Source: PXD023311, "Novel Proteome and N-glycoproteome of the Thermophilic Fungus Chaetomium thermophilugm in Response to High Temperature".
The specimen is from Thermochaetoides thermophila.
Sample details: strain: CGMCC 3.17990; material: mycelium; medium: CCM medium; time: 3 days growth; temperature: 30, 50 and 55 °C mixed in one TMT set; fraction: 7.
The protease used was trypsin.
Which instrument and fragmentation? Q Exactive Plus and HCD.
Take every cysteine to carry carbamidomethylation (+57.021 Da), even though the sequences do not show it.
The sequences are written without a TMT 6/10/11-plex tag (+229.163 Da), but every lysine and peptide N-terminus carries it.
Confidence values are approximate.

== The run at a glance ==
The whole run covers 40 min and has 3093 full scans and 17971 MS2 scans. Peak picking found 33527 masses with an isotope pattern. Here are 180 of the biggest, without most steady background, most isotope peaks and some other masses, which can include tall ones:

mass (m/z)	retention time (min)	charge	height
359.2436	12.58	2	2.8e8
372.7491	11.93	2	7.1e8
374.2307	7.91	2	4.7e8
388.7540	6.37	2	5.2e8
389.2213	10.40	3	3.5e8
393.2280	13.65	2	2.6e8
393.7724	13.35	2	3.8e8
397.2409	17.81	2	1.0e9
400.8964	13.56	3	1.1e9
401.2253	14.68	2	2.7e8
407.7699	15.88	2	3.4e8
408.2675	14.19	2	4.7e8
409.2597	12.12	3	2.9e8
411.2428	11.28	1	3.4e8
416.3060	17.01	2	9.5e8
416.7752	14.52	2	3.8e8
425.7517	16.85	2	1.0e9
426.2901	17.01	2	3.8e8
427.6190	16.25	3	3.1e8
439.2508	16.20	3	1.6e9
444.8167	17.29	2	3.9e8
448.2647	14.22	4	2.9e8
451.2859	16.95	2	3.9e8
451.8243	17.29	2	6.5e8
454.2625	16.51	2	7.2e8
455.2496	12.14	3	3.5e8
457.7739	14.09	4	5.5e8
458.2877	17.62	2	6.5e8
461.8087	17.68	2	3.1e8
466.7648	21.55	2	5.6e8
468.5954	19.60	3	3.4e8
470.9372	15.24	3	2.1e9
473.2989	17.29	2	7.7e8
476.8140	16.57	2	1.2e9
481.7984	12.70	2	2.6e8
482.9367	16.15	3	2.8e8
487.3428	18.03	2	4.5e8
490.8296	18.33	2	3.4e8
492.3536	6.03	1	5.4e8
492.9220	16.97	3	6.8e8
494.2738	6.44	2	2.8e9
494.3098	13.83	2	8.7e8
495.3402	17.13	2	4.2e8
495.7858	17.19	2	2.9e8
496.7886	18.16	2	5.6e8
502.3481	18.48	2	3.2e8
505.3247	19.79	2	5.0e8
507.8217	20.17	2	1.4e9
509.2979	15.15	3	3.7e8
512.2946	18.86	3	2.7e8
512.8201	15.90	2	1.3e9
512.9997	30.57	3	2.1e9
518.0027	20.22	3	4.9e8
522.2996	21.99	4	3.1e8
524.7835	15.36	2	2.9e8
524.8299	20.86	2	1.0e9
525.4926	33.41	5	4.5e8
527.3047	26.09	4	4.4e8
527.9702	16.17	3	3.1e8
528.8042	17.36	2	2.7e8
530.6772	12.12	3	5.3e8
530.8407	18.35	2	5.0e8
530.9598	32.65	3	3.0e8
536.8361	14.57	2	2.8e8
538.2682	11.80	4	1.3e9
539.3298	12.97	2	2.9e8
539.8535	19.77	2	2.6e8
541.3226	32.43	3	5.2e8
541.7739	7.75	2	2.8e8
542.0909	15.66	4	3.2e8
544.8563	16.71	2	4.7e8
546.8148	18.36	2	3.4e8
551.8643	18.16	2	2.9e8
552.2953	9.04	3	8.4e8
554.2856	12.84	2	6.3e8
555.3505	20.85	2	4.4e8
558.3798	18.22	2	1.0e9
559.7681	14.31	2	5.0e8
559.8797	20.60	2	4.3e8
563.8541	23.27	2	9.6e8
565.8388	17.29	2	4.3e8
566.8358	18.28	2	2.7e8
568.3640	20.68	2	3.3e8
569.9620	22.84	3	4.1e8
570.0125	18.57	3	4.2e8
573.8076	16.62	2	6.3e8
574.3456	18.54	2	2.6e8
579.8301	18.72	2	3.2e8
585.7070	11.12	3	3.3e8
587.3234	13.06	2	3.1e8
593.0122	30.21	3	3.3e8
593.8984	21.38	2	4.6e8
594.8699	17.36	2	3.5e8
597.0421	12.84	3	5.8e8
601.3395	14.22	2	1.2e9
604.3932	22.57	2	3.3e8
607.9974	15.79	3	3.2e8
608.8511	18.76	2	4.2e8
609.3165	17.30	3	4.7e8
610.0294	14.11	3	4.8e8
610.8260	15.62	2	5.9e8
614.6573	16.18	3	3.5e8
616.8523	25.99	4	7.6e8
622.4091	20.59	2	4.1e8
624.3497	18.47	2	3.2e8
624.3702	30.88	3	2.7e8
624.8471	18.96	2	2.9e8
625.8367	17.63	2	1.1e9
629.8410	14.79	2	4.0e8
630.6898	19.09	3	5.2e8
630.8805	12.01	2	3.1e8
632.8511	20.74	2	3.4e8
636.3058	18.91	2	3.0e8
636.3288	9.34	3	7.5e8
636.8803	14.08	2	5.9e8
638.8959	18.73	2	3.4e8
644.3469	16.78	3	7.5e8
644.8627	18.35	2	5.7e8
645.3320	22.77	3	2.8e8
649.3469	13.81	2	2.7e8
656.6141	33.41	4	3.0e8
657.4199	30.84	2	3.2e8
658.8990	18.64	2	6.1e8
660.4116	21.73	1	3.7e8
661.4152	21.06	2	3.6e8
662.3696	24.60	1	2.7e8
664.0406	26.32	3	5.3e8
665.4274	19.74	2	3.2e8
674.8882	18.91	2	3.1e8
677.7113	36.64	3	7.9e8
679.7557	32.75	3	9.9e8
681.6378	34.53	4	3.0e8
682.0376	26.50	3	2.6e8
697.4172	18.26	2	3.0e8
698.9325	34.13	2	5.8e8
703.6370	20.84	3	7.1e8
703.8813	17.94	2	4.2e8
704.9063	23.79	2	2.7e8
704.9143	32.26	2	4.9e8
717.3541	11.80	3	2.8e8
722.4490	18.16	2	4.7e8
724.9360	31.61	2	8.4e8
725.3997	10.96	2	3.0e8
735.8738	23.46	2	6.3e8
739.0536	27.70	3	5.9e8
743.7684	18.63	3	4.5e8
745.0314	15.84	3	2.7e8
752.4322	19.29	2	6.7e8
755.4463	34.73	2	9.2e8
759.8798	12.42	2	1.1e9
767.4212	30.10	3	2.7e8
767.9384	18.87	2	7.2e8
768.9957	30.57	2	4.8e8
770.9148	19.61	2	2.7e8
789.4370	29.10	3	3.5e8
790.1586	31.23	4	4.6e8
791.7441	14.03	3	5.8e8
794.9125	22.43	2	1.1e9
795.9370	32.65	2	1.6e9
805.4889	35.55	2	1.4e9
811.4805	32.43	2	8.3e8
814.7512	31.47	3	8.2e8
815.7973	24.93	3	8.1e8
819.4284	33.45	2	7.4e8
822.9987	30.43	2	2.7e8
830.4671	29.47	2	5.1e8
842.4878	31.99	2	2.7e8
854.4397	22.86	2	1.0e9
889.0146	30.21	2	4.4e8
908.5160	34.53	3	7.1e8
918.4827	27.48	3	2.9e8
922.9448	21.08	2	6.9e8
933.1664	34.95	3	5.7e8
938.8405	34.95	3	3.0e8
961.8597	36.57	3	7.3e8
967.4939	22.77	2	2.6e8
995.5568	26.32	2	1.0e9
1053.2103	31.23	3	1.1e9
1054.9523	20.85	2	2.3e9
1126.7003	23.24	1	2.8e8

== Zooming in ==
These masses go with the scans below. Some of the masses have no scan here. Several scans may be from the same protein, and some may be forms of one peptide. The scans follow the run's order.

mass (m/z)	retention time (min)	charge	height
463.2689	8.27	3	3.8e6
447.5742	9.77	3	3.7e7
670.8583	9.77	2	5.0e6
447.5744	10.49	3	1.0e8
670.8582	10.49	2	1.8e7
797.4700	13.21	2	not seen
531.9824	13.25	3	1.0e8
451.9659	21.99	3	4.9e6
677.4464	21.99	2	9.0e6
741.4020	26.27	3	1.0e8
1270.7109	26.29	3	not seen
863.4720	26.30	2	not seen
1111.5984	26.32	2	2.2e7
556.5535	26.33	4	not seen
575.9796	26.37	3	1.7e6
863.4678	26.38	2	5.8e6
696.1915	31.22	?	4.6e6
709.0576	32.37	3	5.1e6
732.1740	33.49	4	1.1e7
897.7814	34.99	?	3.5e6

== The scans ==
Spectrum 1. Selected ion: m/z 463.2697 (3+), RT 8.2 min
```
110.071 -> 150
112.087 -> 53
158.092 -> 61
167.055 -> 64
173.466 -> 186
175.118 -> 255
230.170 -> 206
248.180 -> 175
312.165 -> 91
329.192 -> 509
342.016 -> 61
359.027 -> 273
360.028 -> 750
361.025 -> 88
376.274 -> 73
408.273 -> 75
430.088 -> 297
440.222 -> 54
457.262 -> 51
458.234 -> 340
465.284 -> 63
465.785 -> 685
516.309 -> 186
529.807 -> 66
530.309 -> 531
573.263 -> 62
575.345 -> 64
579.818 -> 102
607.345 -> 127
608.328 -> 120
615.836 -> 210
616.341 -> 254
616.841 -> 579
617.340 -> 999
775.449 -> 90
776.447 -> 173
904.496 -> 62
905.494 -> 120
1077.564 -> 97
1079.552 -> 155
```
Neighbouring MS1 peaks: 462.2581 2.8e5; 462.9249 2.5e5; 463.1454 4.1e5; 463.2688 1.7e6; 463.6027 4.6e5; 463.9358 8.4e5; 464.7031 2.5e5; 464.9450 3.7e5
Candidate: VKEDEPGR (confidence 99%)
Source protein: NAD-specific glutamate dehydrogenase (CTHT_0027020, G0S6V6, Chaetomium thermophilum)
Ions assigned: 465.79 (b4²⁺), 530.31 (b5²⁺), 329.19 (y3), 458.23 (y4), 175.12 (y1), 230.17 (tag ion), 607.35 (b7²⁺), 312.17 (y3-NH3), 408.27 (b3²⁺), 573.26 (y5), 158.09 (y1-NH3), 440.22 (y4-H2O), 112.09 (imm R-NH3), 457.26 (parent-H2O³⁺)

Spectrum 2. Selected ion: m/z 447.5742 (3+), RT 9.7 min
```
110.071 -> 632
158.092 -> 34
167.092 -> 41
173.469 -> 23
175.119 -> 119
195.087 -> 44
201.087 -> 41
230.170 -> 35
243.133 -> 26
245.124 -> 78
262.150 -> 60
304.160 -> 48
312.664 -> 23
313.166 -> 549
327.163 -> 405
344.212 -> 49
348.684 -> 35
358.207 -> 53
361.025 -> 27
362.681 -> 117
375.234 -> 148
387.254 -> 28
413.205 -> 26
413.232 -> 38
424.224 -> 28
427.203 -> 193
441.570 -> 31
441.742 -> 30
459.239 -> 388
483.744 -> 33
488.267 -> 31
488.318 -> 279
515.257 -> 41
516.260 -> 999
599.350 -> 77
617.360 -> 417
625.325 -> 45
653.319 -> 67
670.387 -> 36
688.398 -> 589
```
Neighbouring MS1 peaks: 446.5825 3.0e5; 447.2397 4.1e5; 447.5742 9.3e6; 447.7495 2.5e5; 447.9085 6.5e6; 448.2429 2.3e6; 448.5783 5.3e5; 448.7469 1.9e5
Candidate: NN(+0.98)GHAEILSR (confidence 99%)
Source protein: NAD-specific glutamate dehydrogenase (CTHT_0027020, G0S6V6, Chaetomium thermophilum)
Ions assigned: 516.26 (b3), 110.07 (imm H), 688.40 (y6), 617.36 (y5), 327.16 (b4²⁺), 459.24 (b2), 488.32 (y4), 427.20 (b6²⁺), 375.23 (y3), 175.12 (y1), 362.68 (b5²⁺), 245.12 (y2-NH3), 599.35 (y5-H2O), 653.32 (b4), 262.15 (y2), 358.21 (y3-NH3), 344.21 (b1), 625.33 (a4), 195.09 (int. GH), 167.09 (int. GH-CO), 201.09 (int. AE), 413.23 (y7²⁺), 670.39 (y6-H2O), 230.17 (tag ion), 158.09 (y1-NH3), 483.74 (b7²⁺), 488.27 (a3), 441.57 (parent-H2O³⁺), 441.74 (y8²⁺), 243.13 (int. EI)

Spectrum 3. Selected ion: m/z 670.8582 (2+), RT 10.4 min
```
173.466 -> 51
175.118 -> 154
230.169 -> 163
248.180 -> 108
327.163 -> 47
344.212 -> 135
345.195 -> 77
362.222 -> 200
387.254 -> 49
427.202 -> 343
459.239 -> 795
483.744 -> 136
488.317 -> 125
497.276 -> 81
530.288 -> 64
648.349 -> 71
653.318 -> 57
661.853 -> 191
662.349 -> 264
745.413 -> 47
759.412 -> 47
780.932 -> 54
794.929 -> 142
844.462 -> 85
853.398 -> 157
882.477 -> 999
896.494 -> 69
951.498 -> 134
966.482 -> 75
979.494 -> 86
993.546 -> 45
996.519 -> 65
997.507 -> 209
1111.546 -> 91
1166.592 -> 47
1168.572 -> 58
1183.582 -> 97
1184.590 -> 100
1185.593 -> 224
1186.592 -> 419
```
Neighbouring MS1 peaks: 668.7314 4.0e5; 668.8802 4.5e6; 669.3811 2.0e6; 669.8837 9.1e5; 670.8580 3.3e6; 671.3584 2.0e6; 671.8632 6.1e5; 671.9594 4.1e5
Same neutral mass as scan 2, at another charge. Shared peaks include that scan's b1, b2, b4, b6²⁺, b7²⁺, y1 and y4.
Candidate: NN(+0.98)GHAEILSR (confidence 98%)
Source protein: NAD-specific glutamate dehydrogenase (CTHT_0027020, G0S6V6, Chaetomium thermophilum)
Ions assigned: 882.48 (y8), 459.24 (b2), 427.20 (b6²⁺), 662.35 (parent-NH3²⁺), 997.51 (y9), 661.85 (parent-H2O²⁺), 230.17 (tag ion), 853.40 (b6), 175.12 (y1), 483.74 (b7²⁺), 344.21 (b1), 488.32 (y4), 979.49 (y9-H2O), 966.48 (b7), 653.32 (b4), 1166.59 (b9)

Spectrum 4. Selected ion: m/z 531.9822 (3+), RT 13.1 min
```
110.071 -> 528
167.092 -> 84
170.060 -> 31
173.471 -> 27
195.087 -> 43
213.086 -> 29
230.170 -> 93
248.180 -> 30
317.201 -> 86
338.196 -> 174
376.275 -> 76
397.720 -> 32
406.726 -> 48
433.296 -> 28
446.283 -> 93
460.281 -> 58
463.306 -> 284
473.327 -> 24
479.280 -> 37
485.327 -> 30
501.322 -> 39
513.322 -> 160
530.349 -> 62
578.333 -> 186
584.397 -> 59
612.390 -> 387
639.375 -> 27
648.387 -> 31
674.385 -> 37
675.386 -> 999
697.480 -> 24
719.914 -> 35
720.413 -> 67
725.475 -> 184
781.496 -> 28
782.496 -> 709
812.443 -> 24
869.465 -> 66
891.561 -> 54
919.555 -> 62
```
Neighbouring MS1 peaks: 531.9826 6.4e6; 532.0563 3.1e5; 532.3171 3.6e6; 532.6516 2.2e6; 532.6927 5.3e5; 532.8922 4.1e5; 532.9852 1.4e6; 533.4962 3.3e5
Candidate: SPVVIGHPDSK (confidence 99%)
Source protein: NAD-specific glutamate dehydrogenase (CTHT_0027020, G0S6V6, Chaetomium thermophilum)
Ions assigned: 675.39 (y4), 782.50 (b6), 110.07 (imm H), 612.39 (b4), 463.31 (y2), 578.33 (y3), 725.48 (b5), 338.20 (y4²⁺), 513.32 (b3), 230.17 (tag ion), 446.28 (y2-NH3), 317.20 (b1), 167.09 (int. GH-CO), 376.28 (y1), 869.47 (y6), 919.56 (b7), 584.40 (a4), 460.28 (b7²⁺), 891.56 (a7), 406.73 (y5²⁺), 195.09 (int. GH), 397.72 (y5-H2O²⁺), 485.33 (a3), 213.09 (int. PD), 639.38 (y10²⁺), 697.48 (a5), 812.44 (y5)

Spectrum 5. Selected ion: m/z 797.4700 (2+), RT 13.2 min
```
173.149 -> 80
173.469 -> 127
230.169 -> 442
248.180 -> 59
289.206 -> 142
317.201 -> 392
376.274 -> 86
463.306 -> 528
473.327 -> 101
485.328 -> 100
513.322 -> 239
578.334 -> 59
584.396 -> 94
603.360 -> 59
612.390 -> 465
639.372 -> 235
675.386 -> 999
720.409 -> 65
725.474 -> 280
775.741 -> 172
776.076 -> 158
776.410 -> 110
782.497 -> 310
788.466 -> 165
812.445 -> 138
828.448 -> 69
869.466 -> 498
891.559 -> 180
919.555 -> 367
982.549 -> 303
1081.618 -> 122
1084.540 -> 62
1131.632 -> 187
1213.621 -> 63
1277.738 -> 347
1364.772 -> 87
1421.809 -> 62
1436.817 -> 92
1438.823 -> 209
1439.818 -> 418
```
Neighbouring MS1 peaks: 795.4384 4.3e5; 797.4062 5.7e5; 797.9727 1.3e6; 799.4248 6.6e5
Same neutral mass as scan 4, at another charge and at about the same time. Recurring here: scan 4's b7, y1, y2, y3, y4, y5, y6 and y10²⁺.
Candidate: SPVVIGHPDSK (confidence 99%)
Source protein: NAD-specific glutamate dehydrogenase (CTHT_0027020, G0S6V6, Chaetomium thermophilum)
Ions assigned: 675.39 (y4), 463.31 (y2), 869.47 (y6), 612.39 (b4), 230.17 (tag ion), 317.20 (b1), 919.56 (b7), 1277.74 (y10), 782.50 (b6), 982.55 (y7), 725.47 (b5), 513.32 (b3), 639.37 (y10²⁺), 1131.63 (b9), 891.56 (a7), 788.47 (parent-H2O²⁺), 289.21 (a1), 812.45 (y5), 1081.62 (y8), 485.33 (a3), 584.40 (a4), 376.27 (y1), 578.33 (y3), 603.36 (int. PVVIGH)

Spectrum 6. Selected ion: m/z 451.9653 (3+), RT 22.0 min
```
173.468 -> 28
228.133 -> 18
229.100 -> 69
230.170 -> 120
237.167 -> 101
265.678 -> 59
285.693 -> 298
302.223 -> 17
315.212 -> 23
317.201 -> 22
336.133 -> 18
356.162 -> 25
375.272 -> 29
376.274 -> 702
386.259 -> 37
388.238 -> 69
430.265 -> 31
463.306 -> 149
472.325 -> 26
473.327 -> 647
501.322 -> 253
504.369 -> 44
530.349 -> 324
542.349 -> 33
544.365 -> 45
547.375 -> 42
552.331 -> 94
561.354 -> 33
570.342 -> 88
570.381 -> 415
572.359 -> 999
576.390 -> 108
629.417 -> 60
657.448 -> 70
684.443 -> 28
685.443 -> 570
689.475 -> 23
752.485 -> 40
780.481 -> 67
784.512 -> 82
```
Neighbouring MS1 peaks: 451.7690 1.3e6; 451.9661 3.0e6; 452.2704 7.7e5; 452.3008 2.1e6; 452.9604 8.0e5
Candidate: SALAIVPPK (confidence 98%)
Source protein: Putative phosphoinositide binding protein (CTHT_0036770, G0S7L6, Chaetomium thermophilum)
Ions assigned: 572.36 (b4), 376.27 (y1), 473.33 (y2), 685.44 (b5), 570.38 (y3), 285.69 (y3²⁺), 501.32 (b3), 230.17 (tag ion), 237.17 (y2²⁺), 784.51 (b6), 657.45 (a5), 388.24 (b2), 544.37 (a4), 317.20 (b1)

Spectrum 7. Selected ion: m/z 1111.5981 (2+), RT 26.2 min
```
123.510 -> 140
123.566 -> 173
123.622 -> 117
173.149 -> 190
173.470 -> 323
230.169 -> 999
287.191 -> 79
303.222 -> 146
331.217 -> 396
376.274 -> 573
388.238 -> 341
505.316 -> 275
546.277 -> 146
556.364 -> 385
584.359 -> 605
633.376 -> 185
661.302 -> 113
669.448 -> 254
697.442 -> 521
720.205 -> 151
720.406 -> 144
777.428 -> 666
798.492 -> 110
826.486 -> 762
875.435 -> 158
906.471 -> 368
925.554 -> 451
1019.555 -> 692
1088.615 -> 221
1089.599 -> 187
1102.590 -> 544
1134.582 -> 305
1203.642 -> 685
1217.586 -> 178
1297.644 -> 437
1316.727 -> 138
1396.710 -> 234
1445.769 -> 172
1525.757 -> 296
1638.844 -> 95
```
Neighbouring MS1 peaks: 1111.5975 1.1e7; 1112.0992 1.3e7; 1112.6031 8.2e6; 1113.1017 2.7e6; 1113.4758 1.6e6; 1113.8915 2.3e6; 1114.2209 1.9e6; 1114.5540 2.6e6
Candidate: TGPVIEVYDIEGSQEK (confidence 99%)
Source protein: NAD-specific glutamate dehydrogenase (CTHT_0027020, G0S6V6, Chaetomium thermophilum)
Ions assigned: 230.17 (tag ion), 826.49 (b6), 1019.56 (y7), 1203.64 (b9), 777.43 (y5), 584.36 (b4), 376.27 (y1), 1102.59 (parent-H2O²⁺), 697.44 (b5), 925.55 (b7), 1297.64 (y9), 331.22 (b1), 556.36 (a4), 906.47 (y6), 388.24 (b2), 1134.58 (y8), 1525.76 (y11), 505.32 (y2), 669.45 (a5), 1396.71 (y10), 1088.62 (b8), 633.38 (y3), 1445.77 (b11), 303.22 (a1), 720.41 (y4), 1316.73 (b10), 798.49 (a6), 1638.84 (y12)

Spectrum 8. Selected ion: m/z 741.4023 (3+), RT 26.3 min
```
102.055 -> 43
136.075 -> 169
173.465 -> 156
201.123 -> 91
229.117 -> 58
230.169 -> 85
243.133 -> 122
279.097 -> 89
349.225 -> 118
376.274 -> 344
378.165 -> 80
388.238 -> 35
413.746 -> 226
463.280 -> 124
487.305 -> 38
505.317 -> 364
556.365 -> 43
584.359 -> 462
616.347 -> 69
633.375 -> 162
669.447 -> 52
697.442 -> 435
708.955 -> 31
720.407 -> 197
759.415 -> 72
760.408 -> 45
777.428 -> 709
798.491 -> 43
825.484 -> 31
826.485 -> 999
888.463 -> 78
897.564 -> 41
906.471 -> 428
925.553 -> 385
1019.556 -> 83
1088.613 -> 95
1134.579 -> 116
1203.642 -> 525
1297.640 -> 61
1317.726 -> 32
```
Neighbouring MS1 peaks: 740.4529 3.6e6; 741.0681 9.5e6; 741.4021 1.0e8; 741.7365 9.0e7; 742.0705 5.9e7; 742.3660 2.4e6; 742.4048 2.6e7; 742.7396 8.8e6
Same neutral mass as scan 7, at another charge and at about the same time. The peaks in common include that scan's y2, y3, y4, y5, y6, y7, y8 and y9.
Candidate: TGPVIEVYDIEGSQEK (confidence 99%)
Source protein: NAD-specific glutamate dehydrogenase (CTHT_0027020, G0S6V6, Chaetomium thermophilum)
Ions assigned: 826.49 (b6), 777.43 (y5), 1203.64 (b9), 584.36 (b4), 697.44 (b5), 906.47 (y6), 925.55 (b7), 505.32 (y2), 376.27 (y1), 720.41 (y4), 136.08 (imm Y), 633.38 (y3), 243.13 (int. IE), 1134.58 (y8), 1088.61 (b8), 201.12 (int. EV-CO), 279.10 (int. YD), 230.17 (tag ion), 1019.56 (y7), 378.17 (int. VYD), 888.46 (y6-H2O), 759.42 (y5-H2O), 616.35 (y3-NH3), 1297.64 (y9), 229.12 (int. EV), 669.45 (a5), 760.41 (y5-NH3), 798.49 (a6), 556.37 (a4), 102.06 (imm E), 897.56 (a7), 487.31 (y2-H2O), 388.24 (b2)

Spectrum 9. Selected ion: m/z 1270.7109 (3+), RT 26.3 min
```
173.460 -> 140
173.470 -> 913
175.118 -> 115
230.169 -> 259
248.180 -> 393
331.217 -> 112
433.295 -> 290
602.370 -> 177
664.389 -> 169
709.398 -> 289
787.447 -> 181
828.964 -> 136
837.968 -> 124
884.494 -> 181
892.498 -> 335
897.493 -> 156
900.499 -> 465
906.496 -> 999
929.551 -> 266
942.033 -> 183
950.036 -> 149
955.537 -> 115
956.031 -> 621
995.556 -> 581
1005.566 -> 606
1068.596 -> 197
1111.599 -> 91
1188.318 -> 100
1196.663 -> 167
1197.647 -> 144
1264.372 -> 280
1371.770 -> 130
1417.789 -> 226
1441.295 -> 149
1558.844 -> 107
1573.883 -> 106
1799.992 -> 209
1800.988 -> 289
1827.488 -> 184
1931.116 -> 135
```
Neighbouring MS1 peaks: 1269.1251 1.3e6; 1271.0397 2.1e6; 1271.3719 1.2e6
Candidate: no reliable match

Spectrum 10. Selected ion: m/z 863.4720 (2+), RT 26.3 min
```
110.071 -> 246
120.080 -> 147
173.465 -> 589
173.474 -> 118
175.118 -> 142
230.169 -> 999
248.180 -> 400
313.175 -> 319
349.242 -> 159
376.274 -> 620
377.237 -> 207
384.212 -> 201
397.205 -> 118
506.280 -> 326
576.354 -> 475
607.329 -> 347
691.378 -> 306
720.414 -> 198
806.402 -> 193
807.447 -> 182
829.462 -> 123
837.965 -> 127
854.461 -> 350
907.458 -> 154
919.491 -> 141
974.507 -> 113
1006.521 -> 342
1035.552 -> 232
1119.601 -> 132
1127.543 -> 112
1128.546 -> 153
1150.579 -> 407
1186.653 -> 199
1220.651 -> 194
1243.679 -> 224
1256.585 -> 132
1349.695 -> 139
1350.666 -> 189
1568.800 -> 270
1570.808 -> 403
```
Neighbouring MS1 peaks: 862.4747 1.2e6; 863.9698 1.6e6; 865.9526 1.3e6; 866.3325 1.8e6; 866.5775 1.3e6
Candidate: FETLSLDDAEK (confidence 90%)
Source protein: Transcription initiation factor IIF subunit alpha-like protein (CTHT_0029340, G0S846, Chaetomium thermophilum)
Ions assigned: 230.17 (tag ion), 376.27 (y1), 576.35 (y3), 1150.58 (b8), 854.46 (parent-H2O²⁺), 607.33 (b3), 1006.52 (y7), 506.28 (b2), 691.38 (y4), 1035.55 (b7), 377.24 (b1), 720.41 (b4), 1220.65 (y9), 806.40 (y5), 1350.67 (b10), 807.45 (b5), 349.24 (a1), 120.08 (imm F), 919.49 (y6), 1349.70 (y10), 1119.60 (y8)

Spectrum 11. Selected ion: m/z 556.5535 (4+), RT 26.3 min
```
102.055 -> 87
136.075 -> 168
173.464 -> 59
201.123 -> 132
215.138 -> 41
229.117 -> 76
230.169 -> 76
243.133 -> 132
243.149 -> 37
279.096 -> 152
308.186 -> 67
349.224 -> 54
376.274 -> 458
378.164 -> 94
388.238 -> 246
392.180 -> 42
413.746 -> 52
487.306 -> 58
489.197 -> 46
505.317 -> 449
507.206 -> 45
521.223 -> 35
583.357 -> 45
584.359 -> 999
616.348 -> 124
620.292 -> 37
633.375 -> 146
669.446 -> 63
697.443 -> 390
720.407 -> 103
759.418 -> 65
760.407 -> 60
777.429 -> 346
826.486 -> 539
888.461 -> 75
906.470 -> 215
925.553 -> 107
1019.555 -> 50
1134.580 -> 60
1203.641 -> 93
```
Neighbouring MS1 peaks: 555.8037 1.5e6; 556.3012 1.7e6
Candidate: TGPVIEVYDIEGSQEK with an M+1 precursor (confidence 99%)
Source protein: NAD-specific glutamate dehydrogenase (CTHT_0027020, G0S6V6, Chaetomium thermophilum)
Ions assigned: 584.36 (b4), 826.49 (b6), 376.27 (y1), 505.32 (y2), 697.44 (b5), 777.43 (y5), 388.24 (b2), 906.47 (y6), 136.08 (imm Y), 279.10 (int. YD), 633.38 (y3), 243.13 (int. IE), 201.12 (int. EV-CO), 616.35 (y3-NH3), 925.55 (b7), 720.41 (y4), 378.16 (int. VYD), 1203.64 (b9), 102.06 (imm E), 229.12 (int. EV), 230.17 (tag ion), 888.46 (y6-H2O), 308.19 (y3-H2O²⁺), 759.42 (y5-H2O), 669.45 (a5), 760.41 (y5-NH3), 1134.58 (y8), 487.31 (y2-H2O), 1019.56 (y7), 507.21 (int. EVYD), 392.18 (int. EVY), 215.14 (int. IE-CO), 521.22 (int. YDIE)

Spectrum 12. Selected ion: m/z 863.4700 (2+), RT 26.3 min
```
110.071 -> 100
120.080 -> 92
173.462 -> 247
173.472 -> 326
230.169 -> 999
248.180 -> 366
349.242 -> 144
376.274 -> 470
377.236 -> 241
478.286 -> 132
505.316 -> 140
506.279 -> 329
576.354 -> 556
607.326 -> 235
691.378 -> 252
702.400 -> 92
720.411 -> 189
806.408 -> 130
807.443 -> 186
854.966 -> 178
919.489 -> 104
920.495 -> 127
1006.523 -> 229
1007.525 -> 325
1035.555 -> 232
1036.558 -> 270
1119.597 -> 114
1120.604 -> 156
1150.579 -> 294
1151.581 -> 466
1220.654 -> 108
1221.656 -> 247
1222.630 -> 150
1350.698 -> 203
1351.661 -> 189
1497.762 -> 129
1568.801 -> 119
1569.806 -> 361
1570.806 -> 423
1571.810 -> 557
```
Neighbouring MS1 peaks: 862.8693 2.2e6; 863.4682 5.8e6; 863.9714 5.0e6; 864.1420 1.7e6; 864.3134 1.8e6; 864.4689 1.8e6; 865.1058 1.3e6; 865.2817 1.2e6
The same precursor as scan 10 and at about the same time. Recurring here: that scan's y1, y3, y4, y5, y6, y7, y8 and y9.
Candidate: FETLSLDDAEK (confidence 99%)
Source protein: Transcription initiation factor IIF subunit alpha-like protein (CTHT_0029340, G0S846, Chaetomium thermophilum)
Ions assigned: 230.17 (tag ion), 576.35 (y3), 376.27 (y1), 506.28 (b2), 1150.58 (b8), 1036.56 (b7 M+1), 691.38 (y4), 377.24 (b1), 607.33 (b3), 1035.56 (b7), 1006.52 (y7), 720.41 (b4), 807.44 (b5), 1120.60 (y8 M+1), 349.24 (a1), 505.32 (y2), 478.29 (a2), 806.41 (y5), 1119.60 (y8), 1220.65 (y9), 919.49 (y6), 120.08 (imm F), 702.40 (b4-H2O)

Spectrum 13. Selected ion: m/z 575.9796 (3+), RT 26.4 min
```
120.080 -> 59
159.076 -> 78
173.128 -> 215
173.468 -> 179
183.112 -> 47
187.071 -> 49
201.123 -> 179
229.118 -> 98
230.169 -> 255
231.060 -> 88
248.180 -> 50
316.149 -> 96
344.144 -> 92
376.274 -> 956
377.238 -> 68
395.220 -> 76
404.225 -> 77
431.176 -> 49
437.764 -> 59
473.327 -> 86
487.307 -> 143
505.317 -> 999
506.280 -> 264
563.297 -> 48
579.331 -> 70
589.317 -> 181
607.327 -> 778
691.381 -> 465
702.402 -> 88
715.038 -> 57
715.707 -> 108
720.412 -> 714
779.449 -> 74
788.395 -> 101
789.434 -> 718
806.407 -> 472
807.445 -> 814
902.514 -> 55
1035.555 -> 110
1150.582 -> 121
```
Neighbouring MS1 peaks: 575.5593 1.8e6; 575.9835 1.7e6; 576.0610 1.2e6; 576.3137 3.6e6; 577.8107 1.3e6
The same neutral mass as scan 12, at another charge and at about the same time. Recurring here: scan 12's b4, b5, b7, b8, y1, y2, y4 and y5.
Candidate: FETLSLDDAEK (confidence 99%)
Source protein: Transcription initiation factor IIF subunit alpha-like protein (CTHT_0029340, G0S846, Chaetomium thermophilum)
Ions assigned: 505.32 (y2), 376.27 (y1), 807.45 (b5), 607.33 (b3), 789.43 (b5-H2O), 720.41 (b4), 806.41 (y5), 691.38 (y4), 506.28 (b2), 230.17 (tag ion), 173.13 (int. LS-CO), 589.32 (b3-H2O), 201.12 (int. LS), 487.31 (y2-H2O), 1150.58 (b8), 1035.56 (b7), 788.40 (y5-H2O), 229.12 (int. LD), 316.15 (int. SLD), 344.14 (int. LDD), 702.40 (b4-H2O), 231.06 (int. DD), 159.08 (int. DA-CO), 779.45 (a5), 579.33 (a3), 377.24 (b1), 120.08 (imm F), 902.51 (b6-H2O), 431.18 (int. SLDD), 187.07 (int. DA), 183.11 (int. LS-H2O)

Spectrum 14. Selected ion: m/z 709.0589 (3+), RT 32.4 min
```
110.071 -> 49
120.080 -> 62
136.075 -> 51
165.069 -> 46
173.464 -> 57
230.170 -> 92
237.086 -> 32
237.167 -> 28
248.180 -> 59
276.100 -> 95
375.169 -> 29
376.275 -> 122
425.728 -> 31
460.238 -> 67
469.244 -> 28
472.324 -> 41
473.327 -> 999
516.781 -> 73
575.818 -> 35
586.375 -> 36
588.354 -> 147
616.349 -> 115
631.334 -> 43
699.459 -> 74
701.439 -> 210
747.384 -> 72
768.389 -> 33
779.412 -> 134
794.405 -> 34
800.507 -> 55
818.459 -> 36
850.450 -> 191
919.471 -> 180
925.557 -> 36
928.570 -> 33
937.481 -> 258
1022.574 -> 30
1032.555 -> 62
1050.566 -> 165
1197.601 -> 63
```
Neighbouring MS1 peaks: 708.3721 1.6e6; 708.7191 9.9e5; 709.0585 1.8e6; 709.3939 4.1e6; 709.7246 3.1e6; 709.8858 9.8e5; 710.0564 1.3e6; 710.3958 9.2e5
Candidate: LGSEYASLM(+15.99)QVLDPK (confidence 99%)
Source protein: NAD-specific glutamate dehydrogenase (CTHT_0027020, G0S6V6, Chaetomium thermophilum)
Ions assigned: 473.33 (y2), 937.48 (b7), 701.44 (y4), 850.45 (b6), 919.47 (b7-H2O), 1050.57 (b8), 588.35 (y3), 779.41 (b5), 376.28 (y1), 616.35 (b4), 276.10 (int. M(+15.99)Q), 230.17 (tag ion), 1197.60 (b9), 1032.56 (b8-H2O), 800.51 (y5), 136.08 (imm Y), 928.57 (y6), 1022.57 (a8), 375.17 (int. M(+15.99)QV), 237.17 (y2²⁺)

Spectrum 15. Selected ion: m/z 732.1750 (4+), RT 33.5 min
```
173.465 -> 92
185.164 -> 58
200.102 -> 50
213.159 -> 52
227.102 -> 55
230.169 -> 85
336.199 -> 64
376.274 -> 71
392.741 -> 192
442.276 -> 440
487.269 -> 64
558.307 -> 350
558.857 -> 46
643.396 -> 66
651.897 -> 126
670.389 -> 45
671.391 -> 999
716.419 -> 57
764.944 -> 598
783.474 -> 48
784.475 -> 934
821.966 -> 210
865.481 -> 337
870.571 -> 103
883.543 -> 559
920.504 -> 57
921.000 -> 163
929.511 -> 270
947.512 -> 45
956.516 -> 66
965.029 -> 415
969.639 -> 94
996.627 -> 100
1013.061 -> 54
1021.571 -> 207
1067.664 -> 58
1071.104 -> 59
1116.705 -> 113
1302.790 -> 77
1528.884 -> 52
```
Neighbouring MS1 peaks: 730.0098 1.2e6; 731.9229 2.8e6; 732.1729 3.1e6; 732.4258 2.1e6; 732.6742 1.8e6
Candidate: AGEAIIVIAQSNPEWFVAKPIGR with an M+1 precursor (confidence 99%)
Source protein: Putative phosphoinositide binding protein (CTHT_0036770, G0S7L6, Chaetomium thermophilum)
Ions assigned: 671.39 (b5), 784.48 (b6), 764.94 (y11²⁺), 883.54 (b7), 442.28 (y4), 965.03 (y15²⁺), 558.31 (b4), 865.48 (y13²⁺), 929.51 (y14²⁺), 821.97 (y12²⁺), 1021.57 (y16²⁺), 921.00 (y14-NH3²⁺), 651.90 (y9²⁺), 1116.71 (y8), 870.57 (y6), 996.63 (b8), 969.64 (y7), 230.17 (tag ion), 1302.79 (y9), 643.40 (a5), 956.52 (y15-NH3²⁺), 487.27 (b3), 1071.10 (y17²⁺), 185.16 (int. IV-CO), 1067.66 (b9), 920.50 (y14-H2O²⁺), 716.42 (y10²⁺), 227.10 (int. PE), 1013.06 (y16-NH3²⁺), 1528.88 (y11), 213.16 (int. IV), 200.10 (int. AQ), 558.86 (y8²⁺)

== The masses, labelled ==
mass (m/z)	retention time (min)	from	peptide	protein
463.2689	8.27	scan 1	VKEDEPGR	NAD-specific glutamate dehydrogenase (G0S6V6)
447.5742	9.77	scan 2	NN(+0.98)GHAEILSR	NAD-specific glutamate dehydrogenase (G0S6V6)
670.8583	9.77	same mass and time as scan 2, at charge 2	NN(+0.98)GHAEILSR	NAD-specific glutamate dehydrogenase (G0S6V6)
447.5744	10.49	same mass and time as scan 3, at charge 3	NN(+0.98)GHAEILSR	NAD-specific glutamate dehydrogenase (G0S6V6)
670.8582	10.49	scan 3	NN(+0.98)GHAEILSR	NAD-specific glutamate dehydrogenase (G0S6V6)
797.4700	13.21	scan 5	SPVVIGHPDSK	NAD-specific glutamate dehydrogenase (G0S6V6)
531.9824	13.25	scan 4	SPVVIGHPDSK	NAD-specific glutamate dehydrogenase (G0S6V6)
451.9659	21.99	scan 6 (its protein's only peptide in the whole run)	SALAIVPPK	Putative phosphoinositide binding protein (G0S7L6) (rests on one peptide)
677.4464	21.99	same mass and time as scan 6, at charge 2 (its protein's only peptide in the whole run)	SALAIVPPK	Putative phosphoinositide binding protein (G0S7L6) (rests on one peptide)
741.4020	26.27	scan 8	TGPVIEVYDIEGSQEK	NAD-specific glutamate dehydrogenase (G0S6V6)
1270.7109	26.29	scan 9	unassigned	-
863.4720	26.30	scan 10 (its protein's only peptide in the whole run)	FETLSLDDAEK	Transcription initiation factor IIF subunit alpha-like protein (G0S846) (rests on one peptide)
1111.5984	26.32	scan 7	TGPVIEVYDIEGSQEK	NAD-specific glutamate dehydrogenase (G0S6V6)
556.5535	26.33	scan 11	TGPVIEVYDIEGSQEK with an M+1 precursor	NAD-specific glutamate dehydrogenase (G0S6V6)
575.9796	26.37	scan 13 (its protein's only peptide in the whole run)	FETLSLDDAEK	Transcription initiation factor IIF subunit alpha-like protein (G0S846) (rests on one peptide)
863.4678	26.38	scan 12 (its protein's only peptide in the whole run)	FETLSLDDAEK	Transcription initiation factor IIF subunit alpha-like protein (G0S846) (rests on one peptide)
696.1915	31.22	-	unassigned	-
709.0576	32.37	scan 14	LGSEYASLM(+15.99)QVLDPK	NAD-specific glutamate dehydrogenase (G0S6V6)
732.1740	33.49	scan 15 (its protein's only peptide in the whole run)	AGEAIIVIAQSNPEWFVAKPIGR with an M+1 precursor	Putative phosphoinositide binding protein (G0S7L6) (rests on one peptide)
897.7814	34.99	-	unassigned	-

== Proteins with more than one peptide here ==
- Scans 1, 2, 3, 4, 5, 7, 8, 11 and 14: 5 peptides of NAD-specific glutamate dehydrogenase (CTHT_0027020, G0S6V6, Chaetomium thermophilum). These scans cover residues 65-72, 237-247, 303-318 and 433-457 of its 1103 residues.
- Scans 6 and 15: 2 peptides of Putative phosphoinositide binding protein (CTHT_0036770, G0S7L6, Chaetomium thermophilum). These scans cover residues 26-34 and 163-185 of its 587 residues.